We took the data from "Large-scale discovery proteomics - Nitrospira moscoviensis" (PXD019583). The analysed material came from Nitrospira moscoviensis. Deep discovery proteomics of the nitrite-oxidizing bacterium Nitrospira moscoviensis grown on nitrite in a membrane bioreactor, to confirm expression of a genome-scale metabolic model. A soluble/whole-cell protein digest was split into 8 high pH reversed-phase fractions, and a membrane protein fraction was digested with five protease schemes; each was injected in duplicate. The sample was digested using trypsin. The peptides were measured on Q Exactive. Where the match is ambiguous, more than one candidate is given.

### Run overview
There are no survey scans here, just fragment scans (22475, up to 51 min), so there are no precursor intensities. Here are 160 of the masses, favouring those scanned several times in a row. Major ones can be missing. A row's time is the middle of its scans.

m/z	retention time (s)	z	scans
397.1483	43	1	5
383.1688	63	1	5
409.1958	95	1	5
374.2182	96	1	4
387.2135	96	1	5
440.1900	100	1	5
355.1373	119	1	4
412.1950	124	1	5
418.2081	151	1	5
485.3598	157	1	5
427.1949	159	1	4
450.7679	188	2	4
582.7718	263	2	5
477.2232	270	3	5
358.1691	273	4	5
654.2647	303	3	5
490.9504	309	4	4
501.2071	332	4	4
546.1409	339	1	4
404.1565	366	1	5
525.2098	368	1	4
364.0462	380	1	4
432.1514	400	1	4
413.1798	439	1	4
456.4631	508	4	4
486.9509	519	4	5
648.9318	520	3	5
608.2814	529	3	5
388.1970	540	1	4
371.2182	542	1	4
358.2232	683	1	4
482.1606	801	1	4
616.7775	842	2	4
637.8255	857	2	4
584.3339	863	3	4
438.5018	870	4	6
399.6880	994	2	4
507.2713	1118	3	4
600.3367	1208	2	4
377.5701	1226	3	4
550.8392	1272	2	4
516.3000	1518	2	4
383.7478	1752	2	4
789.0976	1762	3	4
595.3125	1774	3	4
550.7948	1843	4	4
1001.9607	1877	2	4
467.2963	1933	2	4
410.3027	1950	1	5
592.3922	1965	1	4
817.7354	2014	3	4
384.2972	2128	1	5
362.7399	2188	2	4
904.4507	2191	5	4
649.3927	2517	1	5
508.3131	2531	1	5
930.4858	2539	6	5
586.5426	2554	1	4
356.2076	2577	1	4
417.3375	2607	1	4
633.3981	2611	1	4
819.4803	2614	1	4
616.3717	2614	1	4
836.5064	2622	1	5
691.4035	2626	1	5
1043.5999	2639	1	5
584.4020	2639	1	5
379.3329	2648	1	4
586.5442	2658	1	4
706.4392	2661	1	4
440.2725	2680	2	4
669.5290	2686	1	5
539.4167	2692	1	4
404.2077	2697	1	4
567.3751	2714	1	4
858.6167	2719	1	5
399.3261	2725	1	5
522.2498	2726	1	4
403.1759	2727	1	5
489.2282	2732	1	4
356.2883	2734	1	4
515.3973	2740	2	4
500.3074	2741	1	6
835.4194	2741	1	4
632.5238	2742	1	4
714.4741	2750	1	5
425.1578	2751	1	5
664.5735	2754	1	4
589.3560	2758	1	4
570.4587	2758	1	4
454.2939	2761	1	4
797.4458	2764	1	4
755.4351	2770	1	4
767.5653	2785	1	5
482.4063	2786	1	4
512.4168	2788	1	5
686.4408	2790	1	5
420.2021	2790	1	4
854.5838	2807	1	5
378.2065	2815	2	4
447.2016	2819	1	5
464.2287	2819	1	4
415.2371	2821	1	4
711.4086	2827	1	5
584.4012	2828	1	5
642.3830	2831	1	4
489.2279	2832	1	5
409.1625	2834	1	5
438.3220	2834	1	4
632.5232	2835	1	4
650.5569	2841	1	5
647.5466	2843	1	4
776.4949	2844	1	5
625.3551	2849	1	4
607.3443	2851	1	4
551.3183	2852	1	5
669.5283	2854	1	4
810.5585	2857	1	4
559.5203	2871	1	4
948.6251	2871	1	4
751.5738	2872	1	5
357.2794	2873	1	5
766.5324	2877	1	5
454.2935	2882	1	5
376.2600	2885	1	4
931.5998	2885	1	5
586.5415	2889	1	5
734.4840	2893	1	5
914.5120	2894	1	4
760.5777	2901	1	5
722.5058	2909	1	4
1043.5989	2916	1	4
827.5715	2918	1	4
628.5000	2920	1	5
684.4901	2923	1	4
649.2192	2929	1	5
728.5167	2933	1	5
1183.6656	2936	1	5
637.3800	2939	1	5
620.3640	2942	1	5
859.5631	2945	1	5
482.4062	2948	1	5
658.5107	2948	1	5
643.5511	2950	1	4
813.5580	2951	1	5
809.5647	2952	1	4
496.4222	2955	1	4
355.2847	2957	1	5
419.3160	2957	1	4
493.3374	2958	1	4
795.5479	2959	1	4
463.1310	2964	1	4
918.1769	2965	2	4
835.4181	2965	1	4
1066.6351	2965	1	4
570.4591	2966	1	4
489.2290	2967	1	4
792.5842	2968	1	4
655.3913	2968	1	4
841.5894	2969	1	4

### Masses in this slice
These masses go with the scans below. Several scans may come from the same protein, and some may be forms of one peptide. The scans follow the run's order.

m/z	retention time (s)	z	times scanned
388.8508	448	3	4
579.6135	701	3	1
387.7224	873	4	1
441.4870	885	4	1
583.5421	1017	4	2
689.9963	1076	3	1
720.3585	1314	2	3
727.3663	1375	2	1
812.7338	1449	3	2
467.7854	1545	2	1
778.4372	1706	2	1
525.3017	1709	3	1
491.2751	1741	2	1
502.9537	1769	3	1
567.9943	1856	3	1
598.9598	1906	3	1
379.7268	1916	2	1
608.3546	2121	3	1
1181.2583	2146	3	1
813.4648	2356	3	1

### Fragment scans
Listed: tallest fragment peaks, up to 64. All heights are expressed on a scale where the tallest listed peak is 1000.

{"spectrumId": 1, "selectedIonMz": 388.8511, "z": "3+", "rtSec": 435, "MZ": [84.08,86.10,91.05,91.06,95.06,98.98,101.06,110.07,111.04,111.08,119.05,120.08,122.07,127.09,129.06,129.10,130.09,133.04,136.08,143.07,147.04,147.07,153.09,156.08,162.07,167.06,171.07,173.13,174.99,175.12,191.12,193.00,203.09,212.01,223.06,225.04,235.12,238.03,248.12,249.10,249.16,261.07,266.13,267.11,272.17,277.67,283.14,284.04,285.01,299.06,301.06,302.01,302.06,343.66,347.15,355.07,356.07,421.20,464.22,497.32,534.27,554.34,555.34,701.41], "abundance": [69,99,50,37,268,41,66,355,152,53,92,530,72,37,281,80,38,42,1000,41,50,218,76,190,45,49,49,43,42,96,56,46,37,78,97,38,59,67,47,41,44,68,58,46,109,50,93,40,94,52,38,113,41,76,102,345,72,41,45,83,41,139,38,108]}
Interpretation: unassigned

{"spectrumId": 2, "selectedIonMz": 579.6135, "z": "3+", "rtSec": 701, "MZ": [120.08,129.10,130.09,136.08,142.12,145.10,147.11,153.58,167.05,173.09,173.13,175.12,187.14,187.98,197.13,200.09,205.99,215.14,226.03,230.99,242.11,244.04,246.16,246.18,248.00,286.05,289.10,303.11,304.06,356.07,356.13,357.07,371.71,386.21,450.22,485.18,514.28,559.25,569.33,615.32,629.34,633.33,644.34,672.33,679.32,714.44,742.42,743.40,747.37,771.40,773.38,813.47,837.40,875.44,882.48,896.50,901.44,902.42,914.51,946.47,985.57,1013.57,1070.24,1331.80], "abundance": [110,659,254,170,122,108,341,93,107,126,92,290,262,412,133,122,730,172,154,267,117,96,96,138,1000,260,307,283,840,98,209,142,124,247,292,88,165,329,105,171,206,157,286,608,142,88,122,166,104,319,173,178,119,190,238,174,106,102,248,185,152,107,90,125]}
Interpretation: TRDEGIVEGTTQGM[Oxidation]AR
Posterior probability: 99%
What each peak is: 175.12: y1 | 246.16: y2 | 386.21: y4-64 | 450.22: y4 | 514.28: y5-64 | 559.25: b5 | 615.32: y6-64 | 644.34: a6 | 672.33: b6 | 679.32: y6 | 743.40: a7 | 771.40: b7 | 837.40: y8

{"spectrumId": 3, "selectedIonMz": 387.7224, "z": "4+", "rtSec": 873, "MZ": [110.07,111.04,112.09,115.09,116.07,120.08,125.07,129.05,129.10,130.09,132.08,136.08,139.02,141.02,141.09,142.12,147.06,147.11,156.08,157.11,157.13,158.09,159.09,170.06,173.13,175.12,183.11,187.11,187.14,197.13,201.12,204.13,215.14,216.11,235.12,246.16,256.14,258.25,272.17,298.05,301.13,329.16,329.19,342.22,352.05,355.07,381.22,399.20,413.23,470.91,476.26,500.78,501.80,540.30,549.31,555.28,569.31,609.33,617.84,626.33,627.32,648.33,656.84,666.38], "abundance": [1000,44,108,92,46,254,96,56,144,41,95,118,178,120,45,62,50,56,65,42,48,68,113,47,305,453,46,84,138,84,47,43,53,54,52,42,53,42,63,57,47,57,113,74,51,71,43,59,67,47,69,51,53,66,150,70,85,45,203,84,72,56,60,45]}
Interpretation: LTVPSRVEGPVTRH
Posterior probability: 90%
What each peak is: 110.07: imm(H) | 112.09: imm(R-17) | 156.08: y1 | 187.14: a2 | 197.13: b2-18 | 215.14: b2 | 413.23: y3 | 569.31: y10^2 | 617.84: y11^2 | 626.33: PSRVEG internal

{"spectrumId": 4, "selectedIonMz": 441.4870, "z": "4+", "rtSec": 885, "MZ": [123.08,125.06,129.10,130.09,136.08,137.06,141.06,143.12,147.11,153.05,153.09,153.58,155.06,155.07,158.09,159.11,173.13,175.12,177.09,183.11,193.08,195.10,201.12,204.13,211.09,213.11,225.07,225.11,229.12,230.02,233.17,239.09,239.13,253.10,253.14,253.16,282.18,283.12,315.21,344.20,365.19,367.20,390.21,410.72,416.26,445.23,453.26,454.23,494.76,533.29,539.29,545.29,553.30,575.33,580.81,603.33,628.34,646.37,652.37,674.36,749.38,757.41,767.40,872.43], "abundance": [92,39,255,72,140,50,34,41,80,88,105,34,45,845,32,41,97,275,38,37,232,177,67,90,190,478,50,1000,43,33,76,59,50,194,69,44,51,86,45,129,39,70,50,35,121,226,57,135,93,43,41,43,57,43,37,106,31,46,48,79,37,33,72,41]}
Interpretation: FIRGEATVSDRDLQR
Posterior probability: 99%
What each peak is: 158.09: y1-17 | 175.12: y1 | 233.17: a2 | 344.20: y5^2 | 416.26: y3 | 445.23: y7^2 | 494.76: y8^2 | 539.29: y14^3 | 545.29: y9^2 | 575.33: a5 | 580.81: y10^2 | 603.33: b5 | 646.37: a6 | 674.36: b6 | 872.43: y7-17

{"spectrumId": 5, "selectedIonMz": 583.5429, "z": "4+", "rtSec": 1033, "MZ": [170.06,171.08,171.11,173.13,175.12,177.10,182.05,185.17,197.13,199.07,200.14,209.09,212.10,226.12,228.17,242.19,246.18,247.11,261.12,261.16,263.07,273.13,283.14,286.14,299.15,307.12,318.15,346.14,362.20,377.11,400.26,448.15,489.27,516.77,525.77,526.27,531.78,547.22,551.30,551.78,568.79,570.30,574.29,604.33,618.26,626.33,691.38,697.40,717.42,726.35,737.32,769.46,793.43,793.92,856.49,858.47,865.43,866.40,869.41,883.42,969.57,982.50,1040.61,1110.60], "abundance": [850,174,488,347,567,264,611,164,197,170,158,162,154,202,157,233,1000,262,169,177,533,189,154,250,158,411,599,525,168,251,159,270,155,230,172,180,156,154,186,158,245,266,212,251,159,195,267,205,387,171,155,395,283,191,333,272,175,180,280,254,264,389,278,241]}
Interpretation: AVDM[Oxidation]NAQGFGTLKVQEHQDVK
Posterior probability: 99%
What each peak is: 171.11: b2 | 228.17: y2-18 | 246.18: y2 | 286.14: b3 | 377.11: DM[Oxidation]N internal | 400.26: GTLK internal | 448.15: DM[Oxidation]NA internal | 489.27: y4 | 547.22: b5 | 618.26: b6 | 626.33: y5 | 691.38: y12^2 | 793.43: y14^2 | 865.43: y7-18 | 866.40: y7-17 | 883.42: y7 | 982.50: y8 | 1110.60: y9

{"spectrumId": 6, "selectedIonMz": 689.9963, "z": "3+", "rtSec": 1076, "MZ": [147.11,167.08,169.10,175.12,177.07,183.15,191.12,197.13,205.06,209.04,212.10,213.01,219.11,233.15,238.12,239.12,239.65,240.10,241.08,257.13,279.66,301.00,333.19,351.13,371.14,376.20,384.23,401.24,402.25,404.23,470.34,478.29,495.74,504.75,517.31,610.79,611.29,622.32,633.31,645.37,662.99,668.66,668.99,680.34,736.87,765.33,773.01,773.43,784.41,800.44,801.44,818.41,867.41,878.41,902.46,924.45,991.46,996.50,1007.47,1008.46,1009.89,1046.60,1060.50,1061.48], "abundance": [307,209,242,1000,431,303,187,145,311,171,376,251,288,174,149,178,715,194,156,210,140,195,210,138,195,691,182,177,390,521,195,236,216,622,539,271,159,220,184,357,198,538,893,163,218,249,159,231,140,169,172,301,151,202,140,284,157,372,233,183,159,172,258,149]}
Interpretation: not identified

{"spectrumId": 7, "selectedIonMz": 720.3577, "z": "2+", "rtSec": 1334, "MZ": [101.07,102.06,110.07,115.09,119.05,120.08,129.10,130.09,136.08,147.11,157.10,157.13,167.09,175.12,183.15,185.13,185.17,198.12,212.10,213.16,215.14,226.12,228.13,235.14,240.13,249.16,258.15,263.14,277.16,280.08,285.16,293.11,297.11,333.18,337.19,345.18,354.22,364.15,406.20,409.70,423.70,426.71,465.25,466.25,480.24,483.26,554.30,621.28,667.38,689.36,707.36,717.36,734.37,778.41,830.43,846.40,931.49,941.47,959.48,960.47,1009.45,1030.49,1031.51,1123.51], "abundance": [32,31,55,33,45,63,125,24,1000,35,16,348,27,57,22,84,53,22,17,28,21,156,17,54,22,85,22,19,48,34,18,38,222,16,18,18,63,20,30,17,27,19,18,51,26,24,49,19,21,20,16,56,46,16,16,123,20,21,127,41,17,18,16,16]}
Interpretation: no peptide assigned

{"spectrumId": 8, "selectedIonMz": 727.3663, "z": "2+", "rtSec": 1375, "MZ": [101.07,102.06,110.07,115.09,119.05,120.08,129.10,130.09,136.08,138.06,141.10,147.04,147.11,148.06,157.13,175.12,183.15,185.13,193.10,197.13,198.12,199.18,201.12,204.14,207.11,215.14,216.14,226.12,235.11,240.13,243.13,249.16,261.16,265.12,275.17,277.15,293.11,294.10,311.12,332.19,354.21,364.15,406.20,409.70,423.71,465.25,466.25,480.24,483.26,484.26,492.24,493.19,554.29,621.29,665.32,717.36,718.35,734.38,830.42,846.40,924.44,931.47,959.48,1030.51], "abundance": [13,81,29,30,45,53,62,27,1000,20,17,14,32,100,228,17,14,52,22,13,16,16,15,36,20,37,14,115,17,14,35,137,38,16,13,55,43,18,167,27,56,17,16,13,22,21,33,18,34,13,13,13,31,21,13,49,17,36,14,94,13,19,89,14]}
Interpretation: no peptide assigned

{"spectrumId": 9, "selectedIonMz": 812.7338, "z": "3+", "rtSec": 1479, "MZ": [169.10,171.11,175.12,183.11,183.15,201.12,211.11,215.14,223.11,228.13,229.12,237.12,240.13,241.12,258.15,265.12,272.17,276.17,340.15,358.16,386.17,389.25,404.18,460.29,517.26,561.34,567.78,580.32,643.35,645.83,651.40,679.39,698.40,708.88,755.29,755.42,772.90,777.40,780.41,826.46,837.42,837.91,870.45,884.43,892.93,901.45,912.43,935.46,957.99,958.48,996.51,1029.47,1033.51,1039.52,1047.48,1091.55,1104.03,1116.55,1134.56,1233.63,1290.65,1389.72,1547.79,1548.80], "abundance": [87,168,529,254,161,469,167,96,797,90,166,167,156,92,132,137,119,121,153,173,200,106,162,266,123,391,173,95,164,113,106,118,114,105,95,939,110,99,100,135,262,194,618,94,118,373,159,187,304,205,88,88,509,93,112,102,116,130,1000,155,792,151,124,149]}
Interpretation: EVEYLQEQNSQLREAAAATER with an M+1 precursor
Posterior probability: 90%
What each peak is: 175.12: y1 | 201.12: a2 | 211.11: b2-18 | 229.12: b2 | 340.15: b3-18 | 358.16: b3 | 386.17: QEQ internal | 708.88: y13^2 | 772.90: y14^2 | 837.42: y15^2 | 892.93: y16-17^2 | 901.45: y16^2 | 957.99: y17^2 | 1039.52: y18^2 | 1104.03: y19^2

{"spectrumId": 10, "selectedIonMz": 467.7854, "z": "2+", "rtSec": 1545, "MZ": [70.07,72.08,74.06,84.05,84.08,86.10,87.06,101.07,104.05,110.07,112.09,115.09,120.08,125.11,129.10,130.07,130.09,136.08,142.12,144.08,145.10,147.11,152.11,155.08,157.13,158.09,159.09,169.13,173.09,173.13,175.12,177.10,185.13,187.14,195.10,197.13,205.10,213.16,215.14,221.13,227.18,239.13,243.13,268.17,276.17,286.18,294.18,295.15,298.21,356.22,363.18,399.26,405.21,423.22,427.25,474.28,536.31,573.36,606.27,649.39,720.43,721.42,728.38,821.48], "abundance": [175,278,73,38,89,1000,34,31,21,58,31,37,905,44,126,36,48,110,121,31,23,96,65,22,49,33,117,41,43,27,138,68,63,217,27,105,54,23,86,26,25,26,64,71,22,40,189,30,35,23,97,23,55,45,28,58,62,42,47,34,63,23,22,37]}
Interpretation: LTALLEFK
Posterior probability: 99%
What each peak is: 74.06: imm(T) | 84.05: imm(E-18) | 84.08: imm(K-17) | 86.10: imm(L/I) | 120.08: imm(F) | 129.10: y1-18 | 130.09: y1-17 | 145.10: TA-28 internal | 147.11: y1 | 155.08: TA-18 internal | 157.13: AL-28 internal | 173.09: TA internal | 185.13: AL internal | 187.14: a2 | 197.13: b2-18 | 215.14: b2 | 227.18: LL internal | 243.13: LE internal | 268.17: b3-18 | 276.17: y2-18 | 286.18: b3 | 294.18: y2 | 298.21: ALL internal | 356.22: LLE internal | 399.26: b4 | 405.21: y3-18 | 423.22: y3 | 427.25: ALLE internal | 536.31: y4 | 649.39: y5 | 720.43: y6 | 821.48: y7

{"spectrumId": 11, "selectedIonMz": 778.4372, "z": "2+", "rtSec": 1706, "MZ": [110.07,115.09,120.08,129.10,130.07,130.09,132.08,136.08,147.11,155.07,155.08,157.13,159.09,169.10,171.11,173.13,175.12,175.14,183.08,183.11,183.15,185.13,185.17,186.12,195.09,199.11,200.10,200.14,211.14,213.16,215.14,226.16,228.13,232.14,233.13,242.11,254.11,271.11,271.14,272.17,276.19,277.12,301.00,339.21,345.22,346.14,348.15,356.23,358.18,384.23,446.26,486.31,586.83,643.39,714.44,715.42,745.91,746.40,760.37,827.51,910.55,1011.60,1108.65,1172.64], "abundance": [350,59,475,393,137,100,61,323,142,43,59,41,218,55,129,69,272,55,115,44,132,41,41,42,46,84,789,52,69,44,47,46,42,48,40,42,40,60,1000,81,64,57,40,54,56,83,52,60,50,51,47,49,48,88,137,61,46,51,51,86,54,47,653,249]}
Interpretation: AQALPTM[Oxidation]IAAQVIGR
Posterior probability: 99%
What each peak is: 175.12: y1 | 183.08: b2-17 | 200.10: b2 | 232.14: y2 | 254.11: b3-17 | 271.14: b3 | 345.22: y3 | 346.14: PTM[Oxidation] internal | 356.23: a4 | 384.23: b4 | 586.83: y11^2 | 643.39: y6 | 827.51: y8 | 910.55: y9-64 | 1011.60: y10-64 | 1108.65: y11-64 | 1172.64: y11

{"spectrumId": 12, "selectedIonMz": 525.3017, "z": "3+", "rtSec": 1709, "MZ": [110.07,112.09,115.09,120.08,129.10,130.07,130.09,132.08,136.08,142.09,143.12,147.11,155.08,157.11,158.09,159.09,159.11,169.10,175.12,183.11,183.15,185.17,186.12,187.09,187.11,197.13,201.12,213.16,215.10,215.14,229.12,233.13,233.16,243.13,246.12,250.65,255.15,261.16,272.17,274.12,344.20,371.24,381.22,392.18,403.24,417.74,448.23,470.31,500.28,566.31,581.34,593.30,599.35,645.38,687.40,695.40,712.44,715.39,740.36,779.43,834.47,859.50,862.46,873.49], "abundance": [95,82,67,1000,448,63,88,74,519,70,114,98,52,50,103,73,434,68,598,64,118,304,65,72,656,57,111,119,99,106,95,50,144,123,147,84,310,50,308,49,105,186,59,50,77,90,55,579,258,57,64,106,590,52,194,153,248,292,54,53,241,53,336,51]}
Interpretation: AGYRGPLFLEVVPR
Posterior probability: 99%
What each peak is: 112.09: imm(R-17) | 120.08: imm(F) | 136.08: imm(Y) | 155.08: GP internal | 157.11: y1-18 | 158.09: y1-17 | 175.12: y1 | 186.12: y3^2 | 197.13: VP internal | 201.12: EV-28 internal | 215.14: LE-28 internal | 229.12: EV internal | 233.16: LF-28 internal | 243.13: LE internal | 255.15: y2-17 | 261.16: LF internal | 272.17: y2 | 274.12: b3-18 | 371.24: y3 | 448.23: b4 | 470.31: y4 | 581.34: y5-18 | 599.35: y5 | 687.40: a7 | 712.44: y6 | 715.39: b7 | 834.47: a8 | 859.50: y7 | 862.46: b8

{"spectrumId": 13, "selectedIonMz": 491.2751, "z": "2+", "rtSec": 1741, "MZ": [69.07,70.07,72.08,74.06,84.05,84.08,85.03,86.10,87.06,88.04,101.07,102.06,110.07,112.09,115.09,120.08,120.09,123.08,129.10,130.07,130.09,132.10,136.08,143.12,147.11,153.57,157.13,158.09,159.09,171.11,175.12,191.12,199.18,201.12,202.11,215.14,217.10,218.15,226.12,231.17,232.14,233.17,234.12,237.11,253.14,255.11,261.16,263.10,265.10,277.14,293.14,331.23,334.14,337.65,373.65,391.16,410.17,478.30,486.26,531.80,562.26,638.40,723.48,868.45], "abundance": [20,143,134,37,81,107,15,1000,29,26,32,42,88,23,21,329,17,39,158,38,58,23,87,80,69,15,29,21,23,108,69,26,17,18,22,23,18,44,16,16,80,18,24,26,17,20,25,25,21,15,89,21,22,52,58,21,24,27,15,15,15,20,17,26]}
Interpretation: LGAFDFIAK
Posterior probability: 99%
What each peak is: 84.08: imm(K-17) | 86.10: imm(L/I) | 88.04: imm(D) | 120.08: imm(F) | 129.10: y1-18 | 130.09: y1-17 | 143.12: a2 | 147.11: y1 | 171.11: b2 | 201.12: y2-17 | 218.15: y2 | 233.17: FI-28 internal | 261.16: FI internal | 263.10: FD internal | 331.23: y3 | 334.14: AFD internal | 391.16: GAFD internal | 410.17: FDF internal | 478.30: y4

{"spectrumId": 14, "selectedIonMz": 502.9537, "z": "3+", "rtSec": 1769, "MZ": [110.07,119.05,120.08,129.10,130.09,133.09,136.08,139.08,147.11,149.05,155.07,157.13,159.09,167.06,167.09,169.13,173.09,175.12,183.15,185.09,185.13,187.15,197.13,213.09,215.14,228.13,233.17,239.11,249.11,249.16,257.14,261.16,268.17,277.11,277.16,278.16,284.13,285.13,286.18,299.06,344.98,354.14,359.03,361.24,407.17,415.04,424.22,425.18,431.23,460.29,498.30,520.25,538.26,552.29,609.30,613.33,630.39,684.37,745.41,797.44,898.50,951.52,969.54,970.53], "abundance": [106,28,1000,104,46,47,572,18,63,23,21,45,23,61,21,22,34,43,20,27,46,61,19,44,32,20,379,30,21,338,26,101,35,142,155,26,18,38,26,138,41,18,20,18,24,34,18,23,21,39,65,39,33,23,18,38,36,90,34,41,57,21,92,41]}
Interpretation: FLYLATLADHTIK with an M+1 precursor
Posterior probability: 90%
What each peak is: 110.07: imm(H) | 120.08: imm(F) | 129.10: y1-18 | 130.09: y1-17 | 136.08: imm(Y) | 147.11: y1 | 157.13: LA-28 internal | 173.09: AT internal | 185.13: LA internal | 187.15: TL-28 internal | 197.13: TL-18 internal | 215.14: TL internal | 233.17: a2 | 239.11: HT internal | 249.16: LY-28 internal | 261.16: b2 | 268.17: LAT-18 internal | 277.16: LY internal | 286.18: LAT internal | 354.14: DHT internal | 361.24: y3 | 424.22: b3 | 425.18: ADHT internal | 498.30: y4 | 613.33: y5 | 684.37: y6 | 797.44: y7 | 898.50: y8 | 951.52: y9-18 | 969.54: y9

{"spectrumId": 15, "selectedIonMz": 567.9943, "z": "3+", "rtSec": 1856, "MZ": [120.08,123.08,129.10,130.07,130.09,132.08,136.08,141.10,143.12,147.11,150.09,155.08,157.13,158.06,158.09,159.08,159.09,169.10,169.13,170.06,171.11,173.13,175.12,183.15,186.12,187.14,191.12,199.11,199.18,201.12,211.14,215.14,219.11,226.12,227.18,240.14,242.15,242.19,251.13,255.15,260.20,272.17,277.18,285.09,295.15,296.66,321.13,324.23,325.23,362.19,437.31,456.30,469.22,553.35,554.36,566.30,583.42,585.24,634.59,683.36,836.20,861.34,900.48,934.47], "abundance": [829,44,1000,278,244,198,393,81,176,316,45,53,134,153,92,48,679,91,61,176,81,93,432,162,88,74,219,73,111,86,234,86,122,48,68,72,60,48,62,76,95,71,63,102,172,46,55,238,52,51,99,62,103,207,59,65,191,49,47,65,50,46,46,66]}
Interpretation: none found

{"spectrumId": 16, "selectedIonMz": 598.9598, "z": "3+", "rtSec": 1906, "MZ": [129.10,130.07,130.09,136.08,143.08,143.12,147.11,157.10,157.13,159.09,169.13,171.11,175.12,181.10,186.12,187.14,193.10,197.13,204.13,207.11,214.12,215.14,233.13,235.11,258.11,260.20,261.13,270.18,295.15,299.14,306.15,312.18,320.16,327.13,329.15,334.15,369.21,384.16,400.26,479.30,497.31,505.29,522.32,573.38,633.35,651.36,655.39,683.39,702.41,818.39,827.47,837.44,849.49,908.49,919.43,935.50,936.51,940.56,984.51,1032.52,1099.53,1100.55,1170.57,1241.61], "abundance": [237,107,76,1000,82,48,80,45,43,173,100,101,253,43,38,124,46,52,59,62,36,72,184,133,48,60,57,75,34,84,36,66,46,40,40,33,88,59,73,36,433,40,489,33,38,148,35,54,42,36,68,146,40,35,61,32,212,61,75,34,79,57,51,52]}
Interpretation: VGYYAAADFWEPLHR
Posterior probability: 99%
What each peak is: 129.10: a2 | 136.08: imm(Y) | 143.08: AA internal | 157.10: b2 | 159.09: imm(W) | 175.12: y1 | 207.11: YA-28 internal | 214.12: AAA internal | 235.11: YA internal | 258.11: AAD internal | 295.15: y2-17 | 299.14: YY-28 internal | 306.15: YAA internal | 312.18: y2 | 320.16: b3 | 327.13: YY internal | 329.15: AAAD internal | 384.16: GYY internal | 505.29: y4-17 | 522.32: y4 | 633.35: y5-18 | 651.36: y5 | 837.44: y6 | 984.51: y7 | 1099.53: y8 | 1170.57: y9 | 1241.61: y10

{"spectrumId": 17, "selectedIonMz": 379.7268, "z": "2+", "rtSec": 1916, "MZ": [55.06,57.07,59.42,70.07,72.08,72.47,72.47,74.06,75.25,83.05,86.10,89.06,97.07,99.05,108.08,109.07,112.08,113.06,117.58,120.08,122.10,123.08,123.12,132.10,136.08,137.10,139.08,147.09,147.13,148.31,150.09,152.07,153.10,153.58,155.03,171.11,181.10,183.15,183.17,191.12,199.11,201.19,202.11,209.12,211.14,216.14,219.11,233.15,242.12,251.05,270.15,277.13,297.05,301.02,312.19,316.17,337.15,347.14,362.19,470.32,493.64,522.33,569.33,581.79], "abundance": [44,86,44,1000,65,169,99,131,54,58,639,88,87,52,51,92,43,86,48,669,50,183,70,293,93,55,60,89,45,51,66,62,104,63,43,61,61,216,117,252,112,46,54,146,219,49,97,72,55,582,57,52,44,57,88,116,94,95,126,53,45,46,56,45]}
Interpretation: unknown

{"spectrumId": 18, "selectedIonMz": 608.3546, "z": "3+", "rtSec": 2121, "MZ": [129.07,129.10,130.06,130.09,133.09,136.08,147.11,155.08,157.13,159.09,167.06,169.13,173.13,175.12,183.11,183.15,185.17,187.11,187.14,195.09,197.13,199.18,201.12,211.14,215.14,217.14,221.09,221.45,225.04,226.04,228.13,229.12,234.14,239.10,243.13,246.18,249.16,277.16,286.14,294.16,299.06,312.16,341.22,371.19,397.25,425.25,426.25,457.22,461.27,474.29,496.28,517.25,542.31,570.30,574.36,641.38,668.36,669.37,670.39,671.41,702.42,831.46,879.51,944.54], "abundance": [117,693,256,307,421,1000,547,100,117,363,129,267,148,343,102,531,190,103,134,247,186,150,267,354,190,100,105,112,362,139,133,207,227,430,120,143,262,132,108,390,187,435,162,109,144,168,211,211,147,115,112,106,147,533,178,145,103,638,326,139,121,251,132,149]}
Interpretation: GHVYLVPLLEQLNLSK
Posterior probability: 99%
What each peak is: 129.10: y1-18 | 130.09: y1-17 | 136.08: imm(Y) | 147.11: y1 | 195.09: b2 | 234.14: y2 | 294.16: b3 | 341.22: LNL internal | 371.19: LEQ internal | 457.22: b4 | 461.27: y4 | 542.31: a5 | 570.30: b5 | 574.36: y5 | 641.38: a6 | 669.37: b6 | 702.42: y6 | 831.46: y7 | 879.51: b8 | 944.54: y8

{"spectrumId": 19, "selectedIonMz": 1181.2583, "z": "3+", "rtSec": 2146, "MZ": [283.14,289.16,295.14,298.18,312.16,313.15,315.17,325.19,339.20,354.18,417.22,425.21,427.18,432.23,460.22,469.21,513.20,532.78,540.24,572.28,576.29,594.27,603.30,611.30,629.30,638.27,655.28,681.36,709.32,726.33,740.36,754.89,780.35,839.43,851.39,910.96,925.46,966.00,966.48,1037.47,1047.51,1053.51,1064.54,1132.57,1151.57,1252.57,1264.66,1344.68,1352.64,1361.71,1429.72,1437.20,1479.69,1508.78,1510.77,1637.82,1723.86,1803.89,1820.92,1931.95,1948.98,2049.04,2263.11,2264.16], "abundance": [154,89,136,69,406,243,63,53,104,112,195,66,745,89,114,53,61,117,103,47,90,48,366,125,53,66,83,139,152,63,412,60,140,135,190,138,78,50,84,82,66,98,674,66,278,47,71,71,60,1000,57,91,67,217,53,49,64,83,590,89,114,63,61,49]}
Interpretation: GALPVDDPNAAAWSQVQPSQFPLSPQVHWQNR with an M+1 precursor
Posterior probability: 80%
Alternative assignments: another sequence or form (20%)
What each peak is: 283.14: PNA internal | 289.16: y2 | 295.14: QPS-18 internal | 298.18: PLS internal | 312.16: PVD internal | 313.15: QPS internal | 315.17: SQV internal | 325.19: VQP internal | 339.20: b4 | 354.18: PNAA internal | 417.22: y3 | 425.21: PNAAA internal | 427.18: PVDD internal | 460.22: PSQF internal | 532.78: y8^2 | 576.29: y9^2 | 603.30: y4 | 611.30: PNAAAW internal | 681.36: y11^2 | 740.36: y5 | 754.89: y12^2 | 839.43: y6 | 910.96: y15^2 | 966.00: y16-18^2 | 966.48: y16-17^2 | 1047.51: y8-17 | 1064.54: y8 | 1151.57: y9 | 1264.66: y10 | 1344.68: y11-17 | 1361.71: y11 | 1437.20: y25^2 | 1508.78: y12 | 1723.86: y14 | 1803.89: y15-17 | 1820.92: y15 | 1931.95: y16-17 | 1948.98: y16

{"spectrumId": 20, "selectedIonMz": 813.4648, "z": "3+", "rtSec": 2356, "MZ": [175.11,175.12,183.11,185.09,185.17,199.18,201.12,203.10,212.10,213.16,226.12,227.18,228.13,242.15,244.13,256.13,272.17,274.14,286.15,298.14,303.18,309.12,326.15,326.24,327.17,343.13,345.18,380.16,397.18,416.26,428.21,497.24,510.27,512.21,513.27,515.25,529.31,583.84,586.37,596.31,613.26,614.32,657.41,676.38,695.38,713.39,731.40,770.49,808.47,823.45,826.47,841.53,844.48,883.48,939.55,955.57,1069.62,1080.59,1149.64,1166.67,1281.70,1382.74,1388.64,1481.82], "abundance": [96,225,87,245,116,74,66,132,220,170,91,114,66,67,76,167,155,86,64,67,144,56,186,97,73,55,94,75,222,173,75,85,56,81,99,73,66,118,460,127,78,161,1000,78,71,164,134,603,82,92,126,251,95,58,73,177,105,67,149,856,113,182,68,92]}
Interpretation: TTAATSVVLLVTDPNNAIAGLIQR
Posterior probability: 99%
What each peak is: 175.11: a2 | 175.12: y1 | 183.11: VT-18 internal | 185.09: b2-18 | 185.17: VL-28 internal | 199.18: LL-28 internal | 201.12: VT internal | 203.10: b2 | 212.10: PN internal | 213.16: VL internal | 226.12: TAA-18 internal | 227.18: LL internal | 242.15: IQ internal | 244.13: TAA internal | 256.13: b3-18 | 274.14: b3 | 286.15: y2-17 | 303.18: y2 | 326.15: PNN internal | 326.24: VLL internal | 327.17: b4-18 | 345.18: b4 | 397.18: PNNA internal | 416.26: y3 | 428.21: b5-18 | 510.27: PNNAI internal | 515.25: b6-18 | 583.84: y11^2 | 586.37: y5 | 614.32: b7-18 | 657.41: y6 | 713.39: b8-18 | 731.40: b8 | 770.49: y7 | 826.47: b9-18 | 841.53: y8 | 844.48: b9 | 939.55: b10-18 | 955.57: y9 | 1069.62: y10 | 1149.64: y11-17 | 1166.67: y11 | 1281.70: y12 | 1382.74: y13 | 1481.82: y14

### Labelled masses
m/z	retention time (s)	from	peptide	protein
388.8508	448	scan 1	no label	-
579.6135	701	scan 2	TRDEGIVEGTTQGM[Oxidation]AR	Cell shape-determining protein MreC (A0A0K2G8W5)
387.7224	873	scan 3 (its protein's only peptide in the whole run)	LTVPSRVEGPVTRH	nuoM (rests on one peptide)
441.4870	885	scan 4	FIRGEATVSDRDLQR	Putative 2-deoxycytidine 5-triphosphate deaminase (A0A0K2GHY9)
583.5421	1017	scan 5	AVDM[Oxidation]NAQGFGTLKVQEHQDVK	Putative nitrite oxidoreductase, membrane subunit (A0A0K2G877)
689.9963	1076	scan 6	no label	-
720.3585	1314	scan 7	no label	-
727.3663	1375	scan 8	no label	-
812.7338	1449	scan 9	EVEYLQEQNSQLREAAAATER with an M+1 precursor	Cell shape-determining protein MreC (A0A0K2G8W5)
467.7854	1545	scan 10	LTALLEFK	Cell shape-determining protein MreC (A0A0K2G8W5)
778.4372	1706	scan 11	AQALPTM[Oxidation]IAAQVIGR	Cell shape-determining protein MreC (A0A0K2G8W5)
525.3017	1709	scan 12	AGYRGPLFLEVVPR	Putative 2-deoxycytidine 5-triphosphate deaminase (A0A0K2GHY9)
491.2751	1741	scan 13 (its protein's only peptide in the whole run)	LGAFDFIAK	atoC (rests on one peptide)
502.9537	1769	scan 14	FLYLATLADHTIK with an M+1 precursor	Gamma-glutamylcyclotransferase (A0A0K2GB37)
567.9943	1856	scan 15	no label	-
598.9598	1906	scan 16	VGYYAAADFWEPLHR	Putative 2-deoxycytidine 5-triphosphate deaminase (A0A0K2GHY9)
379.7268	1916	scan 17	no label	-
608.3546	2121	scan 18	GHVYLVPLLEQLNLSK	Putative 2-deoxycytidine 5-triphosphate deaminase (A0A0K2GHY9)
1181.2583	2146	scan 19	GALPVDDPNAAAWSQVQPSQFPLSPQVHWQNR with an M+1 precursor (uncertain)	Putative nitrite oxidoreductase, membrane subunit (A0A0K2G877), if the peptide is right
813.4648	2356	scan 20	TTAATSVVLLVTDPNNAIAGLIQR	Cell shape-determining protein MreC (A0A0K2G8W5)

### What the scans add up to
- Scans 2, 9, 10, 11 and 20: 5 peptides of Cell shape-determining protein MreC (NITMOv2_0869, A0A0K2G8W5). These scans cover residues 86-129 and 167-206 of its 292 residues.
- Scans 4, 12, 16 and 18: 4 peptides of Putative 2-deoxycytidine 5-triphosphate deaminase (NITMOv2_4080, A0A0K2GHY9). These scans cover residues 92-107, 141-154, 171-185 and 247-261 of its 384 residues.